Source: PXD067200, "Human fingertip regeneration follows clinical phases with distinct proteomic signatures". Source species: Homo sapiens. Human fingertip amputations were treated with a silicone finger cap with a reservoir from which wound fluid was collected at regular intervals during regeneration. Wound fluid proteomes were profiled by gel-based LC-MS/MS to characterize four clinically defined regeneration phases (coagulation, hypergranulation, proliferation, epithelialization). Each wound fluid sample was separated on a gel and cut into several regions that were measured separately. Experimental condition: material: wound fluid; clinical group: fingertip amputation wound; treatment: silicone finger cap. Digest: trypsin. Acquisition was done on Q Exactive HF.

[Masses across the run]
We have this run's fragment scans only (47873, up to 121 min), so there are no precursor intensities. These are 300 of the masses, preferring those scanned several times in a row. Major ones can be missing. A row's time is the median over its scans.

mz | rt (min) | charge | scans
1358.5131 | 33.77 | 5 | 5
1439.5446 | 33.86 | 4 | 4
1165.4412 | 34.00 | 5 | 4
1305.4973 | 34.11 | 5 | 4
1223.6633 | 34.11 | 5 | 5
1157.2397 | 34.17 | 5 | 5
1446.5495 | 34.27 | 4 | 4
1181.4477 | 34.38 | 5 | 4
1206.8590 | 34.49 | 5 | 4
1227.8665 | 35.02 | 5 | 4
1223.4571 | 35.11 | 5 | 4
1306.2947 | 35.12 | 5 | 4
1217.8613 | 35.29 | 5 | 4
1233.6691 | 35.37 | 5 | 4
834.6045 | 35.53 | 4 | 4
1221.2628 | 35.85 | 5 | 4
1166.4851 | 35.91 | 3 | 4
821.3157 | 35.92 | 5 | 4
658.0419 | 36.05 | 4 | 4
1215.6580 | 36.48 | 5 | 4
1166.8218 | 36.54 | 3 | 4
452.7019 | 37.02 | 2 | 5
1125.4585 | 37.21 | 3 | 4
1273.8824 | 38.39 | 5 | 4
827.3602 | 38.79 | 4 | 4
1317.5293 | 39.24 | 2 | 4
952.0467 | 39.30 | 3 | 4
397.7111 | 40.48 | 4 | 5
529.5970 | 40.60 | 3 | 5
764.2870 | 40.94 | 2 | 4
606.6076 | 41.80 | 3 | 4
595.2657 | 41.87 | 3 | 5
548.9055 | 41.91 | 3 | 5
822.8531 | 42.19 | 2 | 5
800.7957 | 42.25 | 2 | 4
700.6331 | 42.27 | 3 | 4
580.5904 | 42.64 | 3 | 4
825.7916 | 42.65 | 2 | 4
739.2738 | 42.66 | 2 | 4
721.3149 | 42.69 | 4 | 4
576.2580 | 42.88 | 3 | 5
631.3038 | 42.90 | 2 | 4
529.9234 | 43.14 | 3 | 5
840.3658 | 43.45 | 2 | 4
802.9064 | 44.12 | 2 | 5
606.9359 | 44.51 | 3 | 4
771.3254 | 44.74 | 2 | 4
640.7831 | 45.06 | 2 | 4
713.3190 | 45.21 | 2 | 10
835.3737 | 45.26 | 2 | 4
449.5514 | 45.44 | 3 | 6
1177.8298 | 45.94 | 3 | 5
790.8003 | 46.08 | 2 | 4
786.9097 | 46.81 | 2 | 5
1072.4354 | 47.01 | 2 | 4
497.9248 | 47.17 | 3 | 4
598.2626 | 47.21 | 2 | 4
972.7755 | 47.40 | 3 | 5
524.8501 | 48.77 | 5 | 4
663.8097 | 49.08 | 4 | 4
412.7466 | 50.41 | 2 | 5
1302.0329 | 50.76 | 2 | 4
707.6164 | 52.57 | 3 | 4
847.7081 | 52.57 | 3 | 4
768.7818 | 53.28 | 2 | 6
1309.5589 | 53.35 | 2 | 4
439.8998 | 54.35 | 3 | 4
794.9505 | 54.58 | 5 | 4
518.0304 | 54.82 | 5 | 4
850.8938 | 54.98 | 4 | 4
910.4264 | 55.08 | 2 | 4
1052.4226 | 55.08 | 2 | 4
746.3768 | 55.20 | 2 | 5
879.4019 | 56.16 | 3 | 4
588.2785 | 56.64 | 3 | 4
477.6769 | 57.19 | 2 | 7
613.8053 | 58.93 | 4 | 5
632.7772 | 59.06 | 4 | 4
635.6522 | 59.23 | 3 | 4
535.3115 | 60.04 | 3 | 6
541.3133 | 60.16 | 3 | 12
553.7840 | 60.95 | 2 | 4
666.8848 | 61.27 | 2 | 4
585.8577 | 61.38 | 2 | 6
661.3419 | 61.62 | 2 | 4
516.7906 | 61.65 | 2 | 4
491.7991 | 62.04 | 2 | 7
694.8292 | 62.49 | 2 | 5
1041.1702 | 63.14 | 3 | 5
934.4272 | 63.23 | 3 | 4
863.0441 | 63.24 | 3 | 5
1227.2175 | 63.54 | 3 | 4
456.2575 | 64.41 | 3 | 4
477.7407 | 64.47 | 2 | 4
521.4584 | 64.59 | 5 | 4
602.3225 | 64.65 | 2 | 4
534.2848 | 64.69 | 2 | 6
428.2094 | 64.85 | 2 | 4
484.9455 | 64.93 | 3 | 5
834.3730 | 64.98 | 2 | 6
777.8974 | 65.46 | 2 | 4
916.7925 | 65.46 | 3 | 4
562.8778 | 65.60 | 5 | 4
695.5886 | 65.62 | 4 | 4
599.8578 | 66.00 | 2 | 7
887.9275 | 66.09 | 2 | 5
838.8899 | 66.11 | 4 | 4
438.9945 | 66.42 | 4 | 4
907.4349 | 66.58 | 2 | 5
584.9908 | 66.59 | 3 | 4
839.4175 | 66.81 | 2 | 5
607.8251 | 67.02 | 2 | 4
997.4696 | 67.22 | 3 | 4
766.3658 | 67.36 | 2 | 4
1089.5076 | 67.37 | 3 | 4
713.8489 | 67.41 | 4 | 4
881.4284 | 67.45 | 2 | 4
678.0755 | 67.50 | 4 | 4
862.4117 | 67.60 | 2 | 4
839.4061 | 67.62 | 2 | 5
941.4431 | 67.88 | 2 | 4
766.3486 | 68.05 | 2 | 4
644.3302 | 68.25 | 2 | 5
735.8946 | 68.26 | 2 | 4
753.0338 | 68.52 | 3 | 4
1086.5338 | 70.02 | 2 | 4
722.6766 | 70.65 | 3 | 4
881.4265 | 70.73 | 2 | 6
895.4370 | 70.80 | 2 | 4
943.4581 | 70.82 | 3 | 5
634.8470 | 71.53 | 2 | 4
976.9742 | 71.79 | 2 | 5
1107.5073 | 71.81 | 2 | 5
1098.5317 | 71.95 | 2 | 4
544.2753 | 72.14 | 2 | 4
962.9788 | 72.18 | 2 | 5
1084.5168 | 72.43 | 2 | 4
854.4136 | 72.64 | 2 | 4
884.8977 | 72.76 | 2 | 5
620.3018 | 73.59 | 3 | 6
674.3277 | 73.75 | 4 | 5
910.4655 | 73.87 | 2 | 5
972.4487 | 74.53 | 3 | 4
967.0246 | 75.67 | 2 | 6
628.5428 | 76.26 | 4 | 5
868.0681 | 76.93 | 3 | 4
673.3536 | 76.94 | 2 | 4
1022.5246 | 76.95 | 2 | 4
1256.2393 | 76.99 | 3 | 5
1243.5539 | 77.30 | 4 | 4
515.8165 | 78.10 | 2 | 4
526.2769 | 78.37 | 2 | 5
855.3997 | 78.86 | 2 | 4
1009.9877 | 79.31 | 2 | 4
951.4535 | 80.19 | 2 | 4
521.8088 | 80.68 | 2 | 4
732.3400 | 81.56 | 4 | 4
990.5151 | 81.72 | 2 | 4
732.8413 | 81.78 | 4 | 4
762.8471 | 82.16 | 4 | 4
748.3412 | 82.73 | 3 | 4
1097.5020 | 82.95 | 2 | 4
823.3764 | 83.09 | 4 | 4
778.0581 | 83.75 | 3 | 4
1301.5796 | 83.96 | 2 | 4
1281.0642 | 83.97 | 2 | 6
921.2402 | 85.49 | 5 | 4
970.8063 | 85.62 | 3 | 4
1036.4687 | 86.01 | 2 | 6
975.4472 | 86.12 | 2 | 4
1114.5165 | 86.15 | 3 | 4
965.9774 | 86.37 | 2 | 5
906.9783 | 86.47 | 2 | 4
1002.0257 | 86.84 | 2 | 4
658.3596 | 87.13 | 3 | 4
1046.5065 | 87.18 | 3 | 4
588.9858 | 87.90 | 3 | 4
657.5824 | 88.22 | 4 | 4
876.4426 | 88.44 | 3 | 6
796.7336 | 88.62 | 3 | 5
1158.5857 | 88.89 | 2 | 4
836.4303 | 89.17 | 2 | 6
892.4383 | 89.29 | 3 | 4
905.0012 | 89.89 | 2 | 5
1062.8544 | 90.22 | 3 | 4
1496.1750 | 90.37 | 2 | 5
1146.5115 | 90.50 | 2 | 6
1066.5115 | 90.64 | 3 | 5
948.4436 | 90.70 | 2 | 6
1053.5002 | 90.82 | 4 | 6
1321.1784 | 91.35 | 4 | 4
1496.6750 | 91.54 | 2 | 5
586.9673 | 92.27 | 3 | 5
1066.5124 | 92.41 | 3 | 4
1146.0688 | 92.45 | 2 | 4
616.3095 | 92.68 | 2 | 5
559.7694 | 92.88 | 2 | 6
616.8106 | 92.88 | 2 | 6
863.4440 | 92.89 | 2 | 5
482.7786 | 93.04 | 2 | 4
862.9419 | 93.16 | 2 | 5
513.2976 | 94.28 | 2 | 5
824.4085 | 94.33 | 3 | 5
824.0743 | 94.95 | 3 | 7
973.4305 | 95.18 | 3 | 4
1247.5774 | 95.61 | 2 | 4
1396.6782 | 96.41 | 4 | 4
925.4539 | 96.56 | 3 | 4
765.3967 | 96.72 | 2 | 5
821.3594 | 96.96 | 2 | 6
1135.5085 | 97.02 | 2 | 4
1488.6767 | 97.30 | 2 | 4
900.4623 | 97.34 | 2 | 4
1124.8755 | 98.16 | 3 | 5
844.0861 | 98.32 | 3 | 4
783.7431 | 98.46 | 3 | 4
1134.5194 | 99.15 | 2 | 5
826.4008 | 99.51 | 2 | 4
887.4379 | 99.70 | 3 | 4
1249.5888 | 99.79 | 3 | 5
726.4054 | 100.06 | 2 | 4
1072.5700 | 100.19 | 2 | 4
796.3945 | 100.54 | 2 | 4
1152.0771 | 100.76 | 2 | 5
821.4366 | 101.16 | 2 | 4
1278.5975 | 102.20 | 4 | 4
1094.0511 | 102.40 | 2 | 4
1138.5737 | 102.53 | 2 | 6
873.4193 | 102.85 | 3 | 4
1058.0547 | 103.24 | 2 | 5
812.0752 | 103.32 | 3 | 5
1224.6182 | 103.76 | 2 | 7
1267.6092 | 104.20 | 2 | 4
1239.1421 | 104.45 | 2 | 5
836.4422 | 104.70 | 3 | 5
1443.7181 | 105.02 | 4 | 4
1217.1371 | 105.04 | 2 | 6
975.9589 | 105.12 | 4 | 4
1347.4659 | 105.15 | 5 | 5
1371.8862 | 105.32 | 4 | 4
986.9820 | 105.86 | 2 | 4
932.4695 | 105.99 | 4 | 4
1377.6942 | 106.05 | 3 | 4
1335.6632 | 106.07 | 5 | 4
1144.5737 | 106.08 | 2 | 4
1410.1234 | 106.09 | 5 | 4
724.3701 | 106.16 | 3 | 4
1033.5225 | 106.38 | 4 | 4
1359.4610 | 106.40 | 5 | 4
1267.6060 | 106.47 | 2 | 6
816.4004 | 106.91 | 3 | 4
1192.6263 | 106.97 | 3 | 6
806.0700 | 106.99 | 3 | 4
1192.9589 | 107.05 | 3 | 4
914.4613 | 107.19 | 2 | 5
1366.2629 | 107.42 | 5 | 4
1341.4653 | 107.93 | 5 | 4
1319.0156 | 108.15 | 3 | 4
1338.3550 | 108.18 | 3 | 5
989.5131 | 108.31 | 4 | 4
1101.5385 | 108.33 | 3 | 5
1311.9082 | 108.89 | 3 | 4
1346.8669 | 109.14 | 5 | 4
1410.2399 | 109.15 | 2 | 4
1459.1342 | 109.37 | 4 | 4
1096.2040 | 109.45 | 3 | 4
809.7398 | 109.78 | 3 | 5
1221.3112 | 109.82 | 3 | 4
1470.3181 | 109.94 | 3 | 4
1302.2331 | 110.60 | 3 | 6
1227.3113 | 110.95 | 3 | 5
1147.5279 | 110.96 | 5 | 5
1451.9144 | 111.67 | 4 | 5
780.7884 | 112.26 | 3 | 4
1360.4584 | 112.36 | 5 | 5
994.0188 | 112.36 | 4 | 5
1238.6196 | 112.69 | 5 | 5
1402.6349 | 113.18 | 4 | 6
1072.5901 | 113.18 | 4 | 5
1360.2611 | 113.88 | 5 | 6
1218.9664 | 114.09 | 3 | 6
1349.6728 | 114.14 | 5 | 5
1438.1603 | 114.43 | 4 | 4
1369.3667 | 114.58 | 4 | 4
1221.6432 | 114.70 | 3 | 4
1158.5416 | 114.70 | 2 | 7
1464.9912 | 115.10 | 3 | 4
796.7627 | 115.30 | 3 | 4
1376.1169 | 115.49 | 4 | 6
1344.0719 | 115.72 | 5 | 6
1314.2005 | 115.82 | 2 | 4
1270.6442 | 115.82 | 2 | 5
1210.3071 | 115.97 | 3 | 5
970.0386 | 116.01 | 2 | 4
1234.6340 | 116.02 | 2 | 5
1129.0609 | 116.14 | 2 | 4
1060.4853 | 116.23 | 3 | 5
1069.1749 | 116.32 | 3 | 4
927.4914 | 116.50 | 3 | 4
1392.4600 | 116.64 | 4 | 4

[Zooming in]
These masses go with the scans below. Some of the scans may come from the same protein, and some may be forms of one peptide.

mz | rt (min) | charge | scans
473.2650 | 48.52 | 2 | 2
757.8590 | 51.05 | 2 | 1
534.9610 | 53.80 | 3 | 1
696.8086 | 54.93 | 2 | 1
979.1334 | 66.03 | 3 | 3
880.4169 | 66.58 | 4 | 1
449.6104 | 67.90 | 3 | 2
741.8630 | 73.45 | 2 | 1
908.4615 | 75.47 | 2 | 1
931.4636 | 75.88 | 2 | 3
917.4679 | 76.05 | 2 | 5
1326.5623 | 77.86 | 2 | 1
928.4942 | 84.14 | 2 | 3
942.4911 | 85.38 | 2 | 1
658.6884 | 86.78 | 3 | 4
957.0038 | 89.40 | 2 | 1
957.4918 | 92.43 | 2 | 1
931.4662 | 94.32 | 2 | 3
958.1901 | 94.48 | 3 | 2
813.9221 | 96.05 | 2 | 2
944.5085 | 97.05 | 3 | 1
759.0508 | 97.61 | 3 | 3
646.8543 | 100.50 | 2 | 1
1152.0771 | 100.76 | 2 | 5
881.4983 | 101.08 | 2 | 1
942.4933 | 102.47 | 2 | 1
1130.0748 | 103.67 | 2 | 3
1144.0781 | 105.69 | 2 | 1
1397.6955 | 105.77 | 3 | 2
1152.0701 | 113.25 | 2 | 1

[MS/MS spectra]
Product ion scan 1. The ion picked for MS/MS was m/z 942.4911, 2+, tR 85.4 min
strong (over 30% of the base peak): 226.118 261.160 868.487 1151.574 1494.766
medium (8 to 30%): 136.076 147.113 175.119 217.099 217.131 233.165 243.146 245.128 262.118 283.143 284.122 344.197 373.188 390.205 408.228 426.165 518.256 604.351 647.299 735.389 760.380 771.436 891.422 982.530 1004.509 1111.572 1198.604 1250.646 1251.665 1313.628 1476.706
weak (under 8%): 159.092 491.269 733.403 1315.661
Ranking:
1) FNKPFVFLMIEQNT(fo)K (85%)
2) none of these (15%)
Fragment assignments: y1 at 147.113 | y4 at 518.256 | y5 at 647.299 | y6 at 760.380 | y7 at 891.422 | y8 at 1004.509 | y9 at 1151.574 | y10 at 1250.646 | b2 at 262.118 | b6 at 733.403 | b3-NH3 at 373.188 | int PFV at 344.197 | int PFVF at 491.269 | int PFVFL at 604.351 | int PFVFLM at 735.389

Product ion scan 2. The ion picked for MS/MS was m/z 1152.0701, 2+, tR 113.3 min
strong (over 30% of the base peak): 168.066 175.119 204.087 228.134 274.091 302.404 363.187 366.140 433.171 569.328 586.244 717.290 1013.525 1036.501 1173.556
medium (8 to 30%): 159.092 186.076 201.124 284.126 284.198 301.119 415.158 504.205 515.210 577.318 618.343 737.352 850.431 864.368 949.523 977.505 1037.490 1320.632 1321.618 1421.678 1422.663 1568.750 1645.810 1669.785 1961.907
Ranking:
1) (fo)-GTEAAGAMFLEAIPM(ox)SIPPEVK (25%)
2) GT(fo)EAAGAMFLEAIPM(ox)SIPPEVK (10%)
3) none of these (65%)
The site of the modification is ambiguous.
Fragment assignments under the best match: y5 at 569.328 | y9 at 1013.525 | b6 at 515.210 | b7 at 586.244 | b8 at 717.290 | b9 at 864.368 | y15-H2O^2+ at 850.431

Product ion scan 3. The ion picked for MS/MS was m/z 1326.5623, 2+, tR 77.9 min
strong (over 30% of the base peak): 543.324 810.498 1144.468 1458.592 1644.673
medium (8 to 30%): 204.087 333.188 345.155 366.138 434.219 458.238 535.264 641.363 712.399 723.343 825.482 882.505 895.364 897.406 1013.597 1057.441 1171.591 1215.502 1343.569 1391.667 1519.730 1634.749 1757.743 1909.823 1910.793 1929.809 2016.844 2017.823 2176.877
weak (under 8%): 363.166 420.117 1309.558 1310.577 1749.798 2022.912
Ranking:
1) FGGTIC(cam)SGDIWDQASC(cam)SSSTTC(cam)VR (99%)
Fragment assignments: y3 at 434.219 | y4 at 535.264 | y6 at 723.343 | y8 at 897.406 | y9 at 1057.441 | y10 at 1144.468 | y11 at 1215.502 | y12 at 1343.569 | y13 at 1458.592 | y14 at 1644.673 | y15 at 1757.743 | y19 at 2176.877 | b4 at 363.166 | b9 at 895.364 | b12 at 1309.558 | b18 at 1929.809 | b4-H2O at 345.155 | b5-H2O at 458.238 | int C(cam)SGD at 420.117

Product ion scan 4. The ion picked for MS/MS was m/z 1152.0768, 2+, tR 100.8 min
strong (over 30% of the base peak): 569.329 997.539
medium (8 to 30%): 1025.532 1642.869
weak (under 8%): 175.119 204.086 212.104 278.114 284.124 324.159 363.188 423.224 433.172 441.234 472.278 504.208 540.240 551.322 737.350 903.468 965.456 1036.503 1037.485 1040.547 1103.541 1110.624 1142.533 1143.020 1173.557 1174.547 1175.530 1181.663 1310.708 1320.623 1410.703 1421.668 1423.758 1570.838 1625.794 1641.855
Ranking: unassigned

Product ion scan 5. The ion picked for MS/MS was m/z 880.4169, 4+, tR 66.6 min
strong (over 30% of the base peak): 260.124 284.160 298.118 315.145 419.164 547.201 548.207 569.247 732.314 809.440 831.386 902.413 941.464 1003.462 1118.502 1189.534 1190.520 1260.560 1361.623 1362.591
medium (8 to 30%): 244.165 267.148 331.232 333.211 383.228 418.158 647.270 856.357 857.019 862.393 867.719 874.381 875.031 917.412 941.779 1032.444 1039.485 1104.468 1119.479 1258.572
Ranking:
1) VTITRDTSASTAYMELSSLR(cit)SEDTAVYYC(cam)AR (25%)
2) VTITRDTSASTAYMELSSLRSEDTAVYYC(cam)AR with an M+1 precursor (5%)
3) none of these (70%)
Fragment assignments under the best match: y4 at 569.247 | y5 at 732.314 | y6 at 831.386 | y7 at 902.413 | y8 at 1003.462 | y9 at 1118.502 | b23^2+ at 1258.572 | int TSA at 260.124

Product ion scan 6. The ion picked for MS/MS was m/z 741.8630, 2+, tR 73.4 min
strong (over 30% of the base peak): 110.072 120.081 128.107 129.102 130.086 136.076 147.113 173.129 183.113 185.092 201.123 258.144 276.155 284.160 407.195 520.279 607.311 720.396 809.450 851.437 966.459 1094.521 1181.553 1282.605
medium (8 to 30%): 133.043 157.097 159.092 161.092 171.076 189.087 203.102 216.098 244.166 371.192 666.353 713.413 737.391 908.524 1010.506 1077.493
Ranking:
1) VTTSQDMLSIMEK (99%)
Fragment assignments: y1 at 147.113 | y2 at 276.155 | y3 at 407.195 | y4 at 520.279 | y5 at 607.311 | y6 at 720.396 | y7 at 851.437 | y8 at 966.459 | y9 at 1094.521 | y10 at 1181.553 | y11 at 1282.605 | b2 at 201.123 | y1-H2O at 129.102 | y1-NH3 at 130.086 | y2-H2O at 258.144 | y9-NH3 at 1077.493 | b2-H2O at 183.113 | b3-H2O at 284.160 | b4-H2O at 371.192 | a2 at 173.129 | int TS-CO at 161.092 | int TS-H2O at 171.076 | int TT-H2O at 185.092 | int TS at 189.087 | int TT at 203.102 | int SQ at 216.098

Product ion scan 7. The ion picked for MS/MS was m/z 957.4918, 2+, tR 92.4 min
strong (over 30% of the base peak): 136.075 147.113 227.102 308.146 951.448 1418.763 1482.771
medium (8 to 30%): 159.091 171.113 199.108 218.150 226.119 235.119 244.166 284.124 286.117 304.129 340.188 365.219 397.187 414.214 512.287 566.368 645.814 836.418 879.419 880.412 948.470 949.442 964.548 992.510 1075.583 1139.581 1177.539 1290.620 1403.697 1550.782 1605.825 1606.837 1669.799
Ranking:
1) (ac)-FNKPFVFLM(ox)IEQNTK (35%)
2) none of these (65%)
Fragment assignments: y1 at 147.113 | y7 at 879.419 | y8 at 992.510 | y9 at 1139.581 | y12 at 1482.771 | b2 at 304.129 | y9-CH4SO at 1075.583 | y12-CH4SO at 1418.763 | b2-H2O at 286.117 | b3-H2O at 414.214

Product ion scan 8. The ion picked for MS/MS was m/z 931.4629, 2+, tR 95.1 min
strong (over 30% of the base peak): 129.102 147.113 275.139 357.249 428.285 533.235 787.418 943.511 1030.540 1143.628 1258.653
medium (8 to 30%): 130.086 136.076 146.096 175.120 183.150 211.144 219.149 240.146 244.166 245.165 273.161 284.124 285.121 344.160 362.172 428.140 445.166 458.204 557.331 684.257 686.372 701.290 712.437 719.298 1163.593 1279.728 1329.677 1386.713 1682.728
Ranking:
1) (fo)-VFSNGADLSGVTEEAPLK (75%)
2) none of these (25%)
Fragment assignments: y1 at 147.113 | y3 at 357.249 | y4 at 428.285 | y5 at 557.331 | y6 at 686.372 | y7 at 787.418 | y9 at 943.511 | y10 at 1030.540 | y11 at 1143.628 | y12 at 1258.653 | y13 at 1329.677 | y14 at 1386.713 | b2 at 275.139 | b3 at 362.172 | b5 at 533.235 | b7 at 719.298 | y1-H2O at 129.102 | y1-NH3 at 130.086 | b3-H2O at 344.160 | b4-H2O at 458.204 | b7-H2O at 701.290 | int PL-CO at 183.150 | int PL at 211.144

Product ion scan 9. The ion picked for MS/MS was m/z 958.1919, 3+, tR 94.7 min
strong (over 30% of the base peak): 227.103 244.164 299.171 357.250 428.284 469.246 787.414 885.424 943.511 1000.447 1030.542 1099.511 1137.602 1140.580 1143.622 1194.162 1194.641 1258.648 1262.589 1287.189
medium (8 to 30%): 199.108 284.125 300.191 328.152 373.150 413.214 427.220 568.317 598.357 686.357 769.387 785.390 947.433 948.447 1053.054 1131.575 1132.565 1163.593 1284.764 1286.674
Ranking:
1) SVLGQLGITK(me3)VFSNGADLSGVTEEAPLK (35%)
2) none of these (65%)
Fragment assignments: y3 at 357.250 | y4 at 428.284 | y7 at 787.414 | y9 at 943.511 | y10 at 1030.542 | y11 at 1143.622 | y12 at 1258.648 | y20^2+ at 1053.054 | y23^2+ at 1194.641 | y25^2+ at 1287.189 | b3 at 300.191 | b6 at 598.357 | y16-H2O^2+ at 785.390 | int LGQ at 299.171

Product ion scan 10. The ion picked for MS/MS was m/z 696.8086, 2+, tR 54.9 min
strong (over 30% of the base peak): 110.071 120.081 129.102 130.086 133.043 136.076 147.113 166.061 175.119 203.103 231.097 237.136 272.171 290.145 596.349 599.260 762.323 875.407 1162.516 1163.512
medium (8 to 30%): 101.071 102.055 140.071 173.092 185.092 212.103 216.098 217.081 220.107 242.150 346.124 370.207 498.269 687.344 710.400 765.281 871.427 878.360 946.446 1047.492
Ranking:
1) TEDTAVYYC(pam)TR (70%)
2) none of these (30%)
Fragment assignments: y1 at 175.119 | y6 at 875.407 | y7 at 946.446 | y8 at 1047.492 | y9 at 1162.516 | b2 at 231.097 | b3 at 346.124 | b7-H2O at 762.323 | a2 at 203.103 | imm. E at 102.055 | imm. Y at 136.076 | y9 isotope at 1163.512

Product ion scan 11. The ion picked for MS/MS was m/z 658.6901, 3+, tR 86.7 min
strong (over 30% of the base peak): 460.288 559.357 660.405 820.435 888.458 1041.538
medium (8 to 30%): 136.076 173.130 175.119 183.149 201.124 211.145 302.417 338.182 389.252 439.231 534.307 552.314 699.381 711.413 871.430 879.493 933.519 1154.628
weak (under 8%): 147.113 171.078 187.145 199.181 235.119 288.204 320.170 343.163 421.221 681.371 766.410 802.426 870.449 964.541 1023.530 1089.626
Ranking:
1) KHMVFLGGAVLADIMKDK with an M+1 precursor (20%)
2) QSRNLAEELGKAVEIMGK with an M+1 precursor (10%)
3) none of these (70%)
The evidence is split between these peptides.
Fragment assignments under the best match: y1 at 147.113 | y7 at 820.435 | y8 at 933.519 | y10^2+ at 552.314 | b8 at 870.449 | y7-H2O at 802.426 | b10-NH3 at 1023.530

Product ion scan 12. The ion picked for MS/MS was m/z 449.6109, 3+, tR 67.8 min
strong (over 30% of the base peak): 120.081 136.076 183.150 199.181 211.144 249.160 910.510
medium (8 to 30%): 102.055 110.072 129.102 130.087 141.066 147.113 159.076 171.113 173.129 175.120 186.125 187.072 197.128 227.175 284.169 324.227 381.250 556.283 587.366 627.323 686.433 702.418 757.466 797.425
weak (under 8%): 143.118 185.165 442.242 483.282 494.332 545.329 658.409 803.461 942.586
Ranking:
1) LLPLYFPRSLK (90%)
Fragment assignments: y1 at 147.113 | y7 at 910.510 | b2 at 227.175 | b3 at 324.227 | y1-H2O at 129.102 | y1-NH3 at 130.087 | a2 at 199.181 | imm. F at 120.081 | imm. Y at 136.076

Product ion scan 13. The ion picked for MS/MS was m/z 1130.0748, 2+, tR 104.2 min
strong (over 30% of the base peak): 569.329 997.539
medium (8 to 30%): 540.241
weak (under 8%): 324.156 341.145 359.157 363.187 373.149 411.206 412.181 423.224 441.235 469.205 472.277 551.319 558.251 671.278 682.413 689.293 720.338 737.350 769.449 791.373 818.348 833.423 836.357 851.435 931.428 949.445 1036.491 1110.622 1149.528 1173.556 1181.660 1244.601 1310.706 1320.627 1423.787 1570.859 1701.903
Ranking:
1) GTEAAGAMFLEAIPMSIPPEVK (99%)
Fragment assignments: y4 at 472.277 | y5 at 569.329 | y6 at 682.413 | y7 at 769.449 | y9 at 997.539 | y10 at 1110.622 | y11 at 1181.660 | y12 at 1310.706 | y13 at 1423.787 | y14 at 1570.859 | y15 at 1701.903 | b4 at 359.157 | b7 at 558.251 | b8 at 689.293 | b9 at 836.357 | b10 at 949.445 | b12 at 1149.528 | y5-H2O at 551.319 | b4-H2O at 341.145 | b5-H2O at 412.181 | b6-H2O at 469.205 | b7-H2O at 540.241 | b8-H2O at 671.278 | b9-H2O at 818.348 | b10-H2O at 931.428 | b13-H2O at 1244.601 | int PPE at 324.156 | int PPEV at 423.224

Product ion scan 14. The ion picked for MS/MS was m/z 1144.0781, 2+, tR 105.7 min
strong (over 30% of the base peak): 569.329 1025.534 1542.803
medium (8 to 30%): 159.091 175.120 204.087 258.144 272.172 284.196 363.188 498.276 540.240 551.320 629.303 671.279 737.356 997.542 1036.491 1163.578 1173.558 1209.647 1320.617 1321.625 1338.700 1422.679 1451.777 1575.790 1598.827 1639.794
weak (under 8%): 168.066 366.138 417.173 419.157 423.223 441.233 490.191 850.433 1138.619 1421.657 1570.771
Ranking:
1) GTEAAGAMFLEAIPMS(fo)IPPEVK (35%)
2) none of these (65%)
Fragment assignments: y5 at 569.329 | y9 at 1025.534 | y10 at 1138.619 | y11 at 1209.647 | y12 at 1338.700 | y13 at 1451.777 | y5-H2O at 551.320 | b7-H2O at 540.240 | b8-H2O at 671.279 | int S(fo)IPP at 423.223

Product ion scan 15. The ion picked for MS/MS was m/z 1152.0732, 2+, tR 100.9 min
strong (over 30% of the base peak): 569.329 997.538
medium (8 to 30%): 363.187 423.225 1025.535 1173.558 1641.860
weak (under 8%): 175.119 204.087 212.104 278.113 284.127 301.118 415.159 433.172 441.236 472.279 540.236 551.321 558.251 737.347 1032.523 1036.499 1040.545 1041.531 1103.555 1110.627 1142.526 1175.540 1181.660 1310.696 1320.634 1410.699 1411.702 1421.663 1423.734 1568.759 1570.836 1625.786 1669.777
Ranking: unknown

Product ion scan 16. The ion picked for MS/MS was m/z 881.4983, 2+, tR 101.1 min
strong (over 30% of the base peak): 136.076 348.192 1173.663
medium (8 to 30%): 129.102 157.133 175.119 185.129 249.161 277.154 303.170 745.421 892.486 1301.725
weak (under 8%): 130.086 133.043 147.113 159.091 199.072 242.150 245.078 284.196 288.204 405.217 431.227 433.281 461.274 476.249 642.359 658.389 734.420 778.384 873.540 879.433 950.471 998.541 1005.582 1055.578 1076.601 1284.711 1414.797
Ranking:
1) LAYLQPALFSGLAELR (99%)
Fragment assignments: y1 at 175.119 | y2 at 288.204 | y6 at 658.389 | y7 at 745.421 | y8 at 892.486 | y9 at 1005.582 | y10 at 1076.601 | y11 at 1173.663 | y12 at 1301.725 | y13 at 1414.797 | b2 at 185.129 | b3 at 348.192 | b4 at 461.274 | y12-H2O^2+ at 642.359 | a2 at 157.133 | a4 at 433.281 | int LQ at 242.150 | int YL-CO at 249.161 | int YL at 277.154 | int AYLQ at 476.249 | imm. Y at 136.076

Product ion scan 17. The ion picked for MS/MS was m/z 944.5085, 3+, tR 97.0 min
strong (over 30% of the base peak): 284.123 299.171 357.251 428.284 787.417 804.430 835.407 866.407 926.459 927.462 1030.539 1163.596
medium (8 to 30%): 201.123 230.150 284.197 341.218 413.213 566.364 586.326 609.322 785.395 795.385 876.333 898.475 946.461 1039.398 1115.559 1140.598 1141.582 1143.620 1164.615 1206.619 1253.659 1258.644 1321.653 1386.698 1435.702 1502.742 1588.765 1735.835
Ranking:
1) SVLGQLGITKVFSN(deam)GADLSGVTEEAPLK (85%)
2) none of these (15%)
Fragment assignments: y3 at 357.251 | y4 at 428.284 | y7 at 787.417 | y10 at 1030.539 | y11 at 1143.620 | y12 at 1258.644 | y14 at 1386.698 | y16 at 1588.765 | y17 at 1735.835 | int LGI at 284.197 | int LGQ at 299.171

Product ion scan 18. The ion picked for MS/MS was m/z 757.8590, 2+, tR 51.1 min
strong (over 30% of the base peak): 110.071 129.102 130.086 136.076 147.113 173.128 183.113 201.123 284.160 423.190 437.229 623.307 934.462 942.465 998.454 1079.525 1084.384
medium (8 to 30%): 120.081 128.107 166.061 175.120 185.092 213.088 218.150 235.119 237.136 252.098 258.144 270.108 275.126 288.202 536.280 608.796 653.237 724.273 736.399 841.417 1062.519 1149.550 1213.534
Compared with scan 6, this peptide measures about 31.99 Da heavier. Shared peaks include that scan's b2 and y1. Shifted by that mass: that scan's y8 to 998.454, y10 to 1213.534.
Ranking:
1) VTTSQDM(ox)LSIM(ox)EK (99%)
Fragment assignments: y1 at 147.113 | y3 at 423.190 | y4 at 536.280 | y5 at 623.307 | y8 at 998.454 | y10 at 1213.534 | b2 at 201.123 | y1-H2O at 129.102 | y1-NH3 at 130.086 | y2-H2O at 258.144 | y9-CH4SO at 1062.519 | y10-CH4SO at 1149.550 | b2-H2O at 183.113 | b3-H2O at 284.160 | a2 at 173.128

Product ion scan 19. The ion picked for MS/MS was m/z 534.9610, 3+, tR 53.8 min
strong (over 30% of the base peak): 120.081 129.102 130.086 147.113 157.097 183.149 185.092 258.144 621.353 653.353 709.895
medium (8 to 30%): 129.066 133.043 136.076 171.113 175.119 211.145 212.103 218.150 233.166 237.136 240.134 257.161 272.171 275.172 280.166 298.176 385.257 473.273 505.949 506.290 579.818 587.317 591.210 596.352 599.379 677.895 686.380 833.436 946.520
Ranking:
1) SPLFMGK(cam)VVNPTQK (55%)
2) SPLFM(cam)GKVVNPTQK (20%)
3) none of these (25%)
The site of the modification is ambiguous.
Fragment assignments under the best match: y1 at 147.113 | y2 at 275.172 | y4 at 473.273 | y5 at 587.317 | y6 at 686.380 | y10^2+ at 579.818 | y11^2+ at 653.353 | y12^2+ at 709.895 | y13^3+ at 505.949 | b2 at 185.092 | b3 at 298.176 | y1-H2O at 129.102 | y1-NH3 at 130.086 | y2-H2O at 257.161 | y2-NH3 at 258.144 | b3-H2O at 280.166 | a2 at 157.097 | int PL-CO at 183.149 | int PL at 211.145 | int NP at 212.103 | imm. F at 120.081

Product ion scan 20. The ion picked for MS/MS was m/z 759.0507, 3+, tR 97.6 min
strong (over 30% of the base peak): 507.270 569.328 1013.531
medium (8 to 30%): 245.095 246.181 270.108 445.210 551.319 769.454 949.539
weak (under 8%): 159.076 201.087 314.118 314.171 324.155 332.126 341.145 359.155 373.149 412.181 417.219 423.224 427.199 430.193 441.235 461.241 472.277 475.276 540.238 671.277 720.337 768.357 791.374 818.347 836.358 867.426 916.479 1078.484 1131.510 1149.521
Compared with scan 13, this peptide measures about 16.00 Da heavier. Recurring here: scan 13's b4, b9, b12, y4 and y5. Shifted by that mass: scan 13's y9 to 1013.531.
Ranking:
1) GTEAAGAMFLEAIPM(ox)SIPPEVK (99%)
Fragment assignments: y2 at 246.181 | y4 at 472.277 | y5 at 569.328 | y8 at 916.479 | y9 at 1013.531 | y9^2+ at 507.270 | b2 at 159.076 | b4 at 359.155 | b5 at 430.193 | b9 at 836.358 | b11 at 1078.484 | b12 at 1149.521 | y5-H2O at 551.319 | y9-CH4SO at 949.539 | b3-H2O at 270.108 | b4-H2O at 341.145 | b5-H2O at 412.181 | b7-H2O at 540.238 | b8-H2O at 671.277 | b9-H2O at 818.347 | b12-H2O at 1131.510 | int EA at 201.087 | int PM(ox) at 245.095 | int PM(ox)S-H2O at 314.118 | int LEA at 314.171 | int PPE at 324.155 | int PM(ox)S at 332.126 | int PPEV at 423.224 | int IPM(ox)S at 445.210 | int FLEA at 461.241

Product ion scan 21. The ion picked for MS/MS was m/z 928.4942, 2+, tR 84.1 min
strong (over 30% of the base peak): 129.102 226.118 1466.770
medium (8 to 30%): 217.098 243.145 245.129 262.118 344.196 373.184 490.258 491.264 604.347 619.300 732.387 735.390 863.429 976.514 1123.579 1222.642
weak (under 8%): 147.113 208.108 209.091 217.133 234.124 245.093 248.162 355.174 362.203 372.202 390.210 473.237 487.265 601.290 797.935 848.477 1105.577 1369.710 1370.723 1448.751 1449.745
Relative to scan 1, the neutral mass is about 27.99 Da lighter. Shared peaks include scan 1's b2 and y1. Shifted by that mass: scan 1's y4 to 490.258, y5 to 619.300, y6 to 732.387, y7 to 863.429, y8 to 976.514.
Ranking:
1) FNKPFVFLMIEQNTK (99%)
Fragment assignments: y1 at 147.113 | y2 at 248.162 | y3 at 362.203 | y4 at 490.258 | y5 at 619.300 | y6 at 732.387 | y7 at 863.429 | y8 at 976.514 | y9 at 1123.579 | y10 at 1222.642 | y11 at 1369.710 | y12 at 1466.770 | y13^2+ at 797.935 | b2 at 262.118 | b3 at 390.210 | b4 at 487.265 | y1-H2O at 129.102 | y3-H2O at 344.196 | y4-NH3 at 473.237 | y5-H2O at 601.290 | y9-H2O at 1105.577 | y12-H2O at 1448.751 | y12-NH3 at 1449.745 | b2-NH3 at 245.093 | b3-H2O at 372.202 | b3-NH3 at 373.184 | a2 at 234.124 | int PF-CO at 217.133 | int NK at 243.145 | int PF at 245.129 | int PFVF at 491.264 | int PFVFL at 604.347 | int PFVFLM at 735.390 | y11 isotope at 1370.723

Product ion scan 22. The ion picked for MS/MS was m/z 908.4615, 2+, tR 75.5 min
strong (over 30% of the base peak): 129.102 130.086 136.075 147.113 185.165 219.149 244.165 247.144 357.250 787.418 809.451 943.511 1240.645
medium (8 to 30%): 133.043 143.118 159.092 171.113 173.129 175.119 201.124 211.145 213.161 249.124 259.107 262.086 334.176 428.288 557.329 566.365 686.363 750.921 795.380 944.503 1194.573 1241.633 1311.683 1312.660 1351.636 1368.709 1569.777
Against scan 17, the neutral mass is about 1015.60 Da lighter. The peaks in common include that scan's y3, y4 and y7.
Ranking:
1) VFSNGAD(-h2o)LSGVTEEAPLK (70%)
2) VFSNGADLS(-h2o)GVTEEAPLK (15%)
The site of the modification is ambiguous.
Fragment assignments under the best match: y1 at 147.113 | y3 at 357.250 | y4 at 428.288 | y5 at 557.329 | y7 at 787.418 | y9 at 943.511 | y12 at 1240.645 | y13 at 1311.683 | y14 at 1368.709 | y16 at 1569.777 | b2 at 247.144 | b3 at 334.176 | y1-H2O at 129.102 | y1-NH3 at 130.086 | a2 at 219.149 | int LS-CO at 173.129 | int LS at 201.124 | int PL at 211.145

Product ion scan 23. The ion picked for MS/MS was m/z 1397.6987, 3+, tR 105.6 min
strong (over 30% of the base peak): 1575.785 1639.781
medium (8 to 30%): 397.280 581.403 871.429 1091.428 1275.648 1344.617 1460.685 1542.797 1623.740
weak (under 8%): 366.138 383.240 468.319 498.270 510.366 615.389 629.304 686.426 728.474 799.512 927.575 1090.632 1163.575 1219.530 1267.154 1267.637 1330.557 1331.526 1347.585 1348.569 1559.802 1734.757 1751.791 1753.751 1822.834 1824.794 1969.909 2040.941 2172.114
Ranking: not identified

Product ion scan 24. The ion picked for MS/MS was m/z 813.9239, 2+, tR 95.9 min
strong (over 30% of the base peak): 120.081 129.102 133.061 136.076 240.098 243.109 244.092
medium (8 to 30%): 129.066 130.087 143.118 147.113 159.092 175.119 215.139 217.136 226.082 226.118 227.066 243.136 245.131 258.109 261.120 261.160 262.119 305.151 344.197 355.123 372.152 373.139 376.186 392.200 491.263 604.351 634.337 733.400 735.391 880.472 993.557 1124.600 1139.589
Against scan 21, the neutral mass is about 229.14 Da lighter. Shared peaks include scan 21's b2. Shifted by that mass: that scan's y3 to 133.061 (y1 here), y4 to 261.120 (y2 here).
Ranking:
1) FNKPFVFLMIEQN (99%)
Fragment assignments: y1 at 133.061 | y2 at 261.120 | b2 at 262.119 | b5 at 634.337 | b6 at 733.400 | b7 at 880.472 | b8 at 993.557 | b9 at 1124.600 | y2-H2O at 243.109 | y2-NH3 at 244.092 | y3-H2O at 372.152 | y3-NH3 at 373.139 | int PFV at 344.197 | int FLM at 392.200 | int PFVF at 491.263 | int PFVFL at 604.351 | int PFVFLM at 735.391 | imm. F at 120.081

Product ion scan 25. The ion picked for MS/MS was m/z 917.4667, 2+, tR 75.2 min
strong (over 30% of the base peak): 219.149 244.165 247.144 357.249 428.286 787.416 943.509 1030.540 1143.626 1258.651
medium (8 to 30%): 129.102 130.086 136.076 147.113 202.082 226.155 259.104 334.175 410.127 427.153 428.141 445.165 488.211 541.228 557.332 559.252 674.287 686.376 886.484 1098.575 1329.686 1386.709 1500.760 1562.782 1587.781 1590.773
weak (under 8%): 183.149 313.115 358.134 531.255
Compared with scan 17, the neutral mass is about 997.58 Da lighter. Shared peaks include that scan's y3, y4, y7, y10, y11, y12 and y14.
Ranking:
1) VFSNGADLSGVTEEAPLK (98%)
Fragment assignments: y1 at 147.113 | y3 at 357.249 | y4 at 428.286 | y5 at 557.332 | y6 at 686.376 | y7 at 787.416 | y8 at 886.484 | y9 at 943.509 | y10 at 1030.540 | y11 at 1143.626 | y12 at 1258.651 | y13 at 1329.686 | y14 at 1386.709 | y15 at 1500.760 | y16 at 1587.781 | b2 at 247.144 | b3 at 334.175 | y1-H2O at 129.102 | y1-NH3 at 130.086 | b5-NH3 at 488.211 | b6-NH3 at 559.252 | a2 at 219.149 | int SN at 202.082 | int SNG at 259.104 | int NGAD at 358.134

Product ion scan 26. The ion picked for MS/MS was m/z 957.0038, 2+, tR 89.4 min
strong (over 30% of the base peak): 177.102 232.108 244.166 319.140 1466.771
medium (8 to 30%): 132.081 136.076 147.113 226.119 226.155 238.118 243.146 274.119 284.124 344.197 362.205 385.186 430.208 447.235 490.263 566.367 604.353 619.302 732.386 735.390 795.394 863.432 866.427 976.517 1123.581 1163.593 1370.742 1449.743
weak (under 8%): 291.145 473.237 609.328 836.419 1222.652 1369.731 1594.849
Compared with scan 21, this peptide measures about 57.02 Da heavier. The peaks in common include scan 21's y5, y6, y7, y8, y9, y10, y11 and y12. Shifted by that mass: that scan's b2 to 319.140, b3 to 447.235.
Ranking:
1) (cam)-FNKPFVFLMIEQNTK (70%)
2) none of these (30%)
Fragment assignments: y1 at 147.113 | y3 at 362.205 | y4 at 490.263 | y5 at 619.302 | y6 at 732.386 | y7 at 863.432 | y8 at 976.517 | y9 at 1123.581 | y10 at 1222.652 | y11 at 1369.731 | y12 at 1466.771 | y13 at 1594.849 | b2 at 319.140 | b3 at 447.235 | y3-H2O at 344.197 | y4-NH3 at 473.237 | y12-NH3 at 1449.743 | b3-NH3 at 430.208 | b9-H2O at 1163.593 | a1 at 177.102 | a2 at 291.145 | int KP at 226.155 | int NK at 243.146 | int PFVFL at 604.353 | int PFVFLM at 735.390 | y11 isotope at 1370.742

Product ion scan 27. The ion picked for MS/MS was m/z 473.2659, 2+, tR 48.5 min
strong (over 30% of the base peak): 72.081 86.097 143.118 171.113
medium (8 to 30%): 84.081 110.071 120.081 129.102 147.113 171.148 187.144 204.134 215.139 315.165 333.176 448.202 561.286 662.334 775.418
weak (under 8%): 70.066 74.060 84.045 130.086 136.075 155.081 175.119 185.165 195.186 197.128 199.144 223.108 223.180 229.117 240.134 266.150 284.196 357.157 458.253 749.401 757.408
Ranking:
1) AVLTIDE(cam)K (75%)
2) none of these (25%)
Fragment assignments: y1 at 147.113 | y2 at 333.176 | y3 at 448.202 | y4 at 561.286 | y5 at 662.334 | y6 at 775.418 | b2 at 171.113 | b3 at 284.196 | y1-H2O at 129.102 | y1-NH3 at 130.086 | y2-H2O at 315.165 | y6-H2O at 757.408 | a2 at 143.118 | int LT-CO at 187.144 | int LT-H2O at 197.128 | int LT at 215.139 | int ID at 229.117 | imm. V at 72.081 | imm. T at 74.060 | imm. K-NH3 at 84.081 | imm. L/I at 86.097

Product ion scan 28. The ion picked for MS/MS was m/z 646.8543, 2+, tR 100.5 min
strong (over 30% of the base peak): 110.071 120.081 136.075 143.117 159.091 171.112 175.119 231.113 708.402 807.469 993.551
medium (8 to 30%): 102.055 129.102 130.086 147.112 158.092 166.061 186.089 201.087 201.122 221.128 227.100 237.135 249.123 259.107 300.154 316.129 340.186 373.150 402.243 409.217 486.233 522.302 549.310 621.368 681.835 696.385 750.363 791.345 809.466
Ranking:
1) GLEWVGFIR(cit)SK (80%)
2) none of these (20%)
Fragment assignments: y1 at 147.112 | y6 at 708.402 | y7 at 807.469 | y8 at 993.551 | b2 at 171.112 | b3 at 300.154 | b4 at 486.233 | y1-H2O at 129.102 | y1-NH3 at 130.086 | a2 at 143.117 | int EW at 316.129 | imm. E at 102.055 | imm. F at 120.081 | imm. W at 159.091

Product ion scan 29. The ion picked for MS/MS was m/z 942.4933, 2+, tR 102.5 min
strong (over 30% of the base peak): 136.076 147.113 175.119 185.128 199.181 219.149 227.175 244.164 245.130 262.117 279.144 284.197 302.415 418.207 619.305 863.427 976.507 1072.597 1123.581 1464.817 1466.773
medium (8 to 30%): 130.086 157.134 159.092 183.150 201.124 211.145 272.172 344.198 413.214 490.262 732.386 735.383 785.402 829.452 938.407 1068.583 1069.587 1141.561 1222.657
Compared with scan 21, the neutral mass is about 28.00 Da heavier. The peaks in common include that scan's y4, y5, y6, y7, y8, y9, y10 and y12. Shifted by that mass: that scan's b3 to 418.207.
Ranking:
1) FNK(fo)PFVFLMIEQNTK (90%)
Fragment assignments: y1 at 147.113 | y4 at 490.262 | y5 at 619.305 | y6 at 732.386 | y7 at 863.427 | y8 at 976.507 | y9 at 1123.581 | y10 at 1222.657 | y12 at 1466.773 | b2 at 262.117 | b3 at 418.207 | y1-NH3 at 130.086 | y3-H2O at 344.198 | int PF at 245.130 | int PFVFLM at 735.383

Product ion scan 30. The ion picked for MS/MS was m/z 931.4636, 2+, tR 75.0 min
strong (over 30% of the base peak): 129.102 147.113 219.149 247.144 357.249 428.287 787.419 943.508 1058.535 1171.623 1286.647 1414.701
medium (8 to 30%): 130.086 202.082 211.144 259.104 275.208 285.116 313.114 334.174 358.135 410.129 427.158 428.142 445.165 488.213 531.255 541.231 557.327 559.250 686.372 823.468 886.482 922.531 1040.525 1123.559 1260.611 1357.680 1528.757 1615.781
Relative to scan 25, this peptide measures about 27.99 Da heavier. The peaks in common include that scan's y1, y3, y4, y5, y6, y7, y8 and y9. Moved by the same mass: that scan's y10 to 1058.535, y11 to 1171.623, y12 to 1286.647, y13 to 1357.680, y14 to 1414.701.
Ranking:
1) VFSNGADLS(fo)GVTEEAPLK (90%)
Fragment assignments: y1 at 147.113 | y3 at 357.249 | y4 at 428.287 | y5 at 557.327 | y6 at 686.372 | y7 at 787.419 | y8 at 886.482 | y9 at 943.508 | y10 at 1058.535 | y11 at 1171.623 | y12 at 1286.647 | y13 at 1357.680 | y14 at 1414.701 | y15 at 1528.757 | y16 at 1615.781 | b2 at 247.144 | b3 at 334.174 | y1-H2O at 129.102 | y1-NH3 at 130.086 | y10-H2O at 1040.525 | b5-NH3 at 488.213 | b6-NH3 at 559.250 | a2 at 219.149 | int SN at 202.082 | int PL at 211.144 | int SNG at 259.104 | int NGAD at 358.135

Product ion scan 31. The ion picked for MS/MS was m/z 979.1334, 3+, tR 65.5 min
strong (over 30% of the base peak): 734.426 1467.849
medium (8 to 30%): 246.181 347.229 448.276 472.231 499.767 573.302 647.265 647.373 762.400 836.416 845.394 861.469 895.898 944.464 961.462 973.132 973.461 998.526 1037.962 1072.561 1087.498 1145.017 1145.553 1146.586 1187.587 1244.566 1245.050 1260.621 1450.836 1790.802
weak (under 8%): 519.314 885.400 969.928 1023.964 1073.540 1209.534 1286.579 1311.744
Ranking: no confident match

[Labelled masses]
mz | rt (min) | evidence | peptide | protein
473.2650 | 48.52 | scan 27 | AVLTIDE(cam)K (uncertain) | SERPINA1 (or a close relative), if the peptide is right
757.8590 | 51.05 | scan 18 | VTTSQDM(ox)LSIM(ox)EK | SERPING1
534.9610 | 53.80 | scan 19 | SPLFMGK(cam)VVNPTQK (uncertain) | SERPINA1, if the peptide is right
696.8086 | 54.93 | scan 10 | TEDTAVYYC(pam)TR (uncertain) | IGHV3-49 (or a close relative), if the peptide is right
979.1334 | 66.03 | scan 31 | unknown | -
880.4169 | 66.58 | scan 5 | VTITRDTSASTAYMELSSLR(cit)SEDTAVYYC(cam)AR (only a guess) | IGHV1-3, if the peptide is right
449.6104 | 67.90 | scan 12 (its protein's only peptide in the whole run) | LLPLYFPRSLK | GDAP2 (rests on one peptide)
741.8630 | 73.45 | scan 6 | VTTSQDMLSIMEK | SERPING1
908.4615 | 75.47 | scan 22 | VFSNGAD(-h2o)LSGVTEEAPLK (site uncertain) | SERPINA1
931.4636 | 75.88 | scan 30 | VFSNGADLS(fo)GVTEEAPLK | SERPINA1
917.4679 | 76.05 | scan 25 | VFSNGADLSGVTEEAPLK | SERPINA1
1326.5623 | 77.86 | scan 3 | FGGTIC(cam)SGDIWDQASC(cam)SSSTTC(cam)VR | C8A
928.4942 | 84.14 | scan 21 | FNKPFVFLMIEQNTK | SERPINA1
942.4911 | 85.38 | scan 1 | FNKPFVFLMIEQNT(fo)K | SERPINA1
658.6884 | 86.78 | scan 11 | KHMVFLGGAVLADIMKDK with an M+1 precursor (only a guess) | ACTR2, if the peptide is right
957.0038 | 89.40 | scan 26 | (cam)-FNKPFVFLMIEQNTK (uncertain) | SERPINA1, if the peptide is right
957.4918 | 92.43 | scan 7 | (ac)-FNKPFVFLM(ox)IEQNTK (only a guess) | SERPINA1, if the peptide is right
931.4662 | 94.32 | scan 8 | (fo)-VFSNGADLSGVTEEAPLK (uncertain) | SERPINA1, if the peptide is right
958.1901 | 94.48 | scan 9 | SVLGQLGITK(me3)VFSNGADLSGVTEEAPLK (only a guess) | SERPINA1, if the peptide is right
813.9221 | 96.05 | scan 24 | FNKPFVFLMIEQN | SERPINA1
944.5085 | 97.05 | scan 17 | SVLGQLGITKVFSN(deam)GADLSGVTEEAPLK | SERPINA1
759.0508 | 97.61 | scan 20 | GTEAAGAMFLEAIPM(ox)SIPPEVK | SERPINA1
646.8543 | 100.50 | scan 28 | GLEWVGFIR(cit)SK (uncertain) | IGHV3-49, if the peptide is right
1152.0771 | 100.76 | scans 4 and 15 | unknown | -
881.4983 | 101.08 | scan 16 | LAYLQPALFSGLAELR | IGFALS
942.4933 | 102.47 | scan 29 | FNK(fo)PFVFLMIEQNTK | SERPINA1
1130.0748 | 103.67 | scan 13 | GTEAAGAMFLEAIPMSIPPEVK | SERPINA1
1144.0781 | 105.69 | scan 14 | GTEAAGAMFLEAIPMS(fo)IPPEVK (only a guess) | SERPINA1, if the peptide is right
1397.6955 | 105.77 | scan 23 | unknown | -
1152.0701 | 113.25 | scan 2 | (fo)-GTEAAGAMFLEAIPM(ox)SIPPEVK (only a guess) | SERPINA1, if the peptide is right

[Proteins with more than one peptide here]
- Scans 1, 13, 17, 20, 21, 22, 24, 25, 29 and 30: 5 peptides of Alpha-1-antitrypsin (SERPINA1, P01009). These scans cover residues 325-352 and 368-404 of its 418 residues. Scans 2, 7, 8, 9, 14, 19, 26 and 27 may belong here too.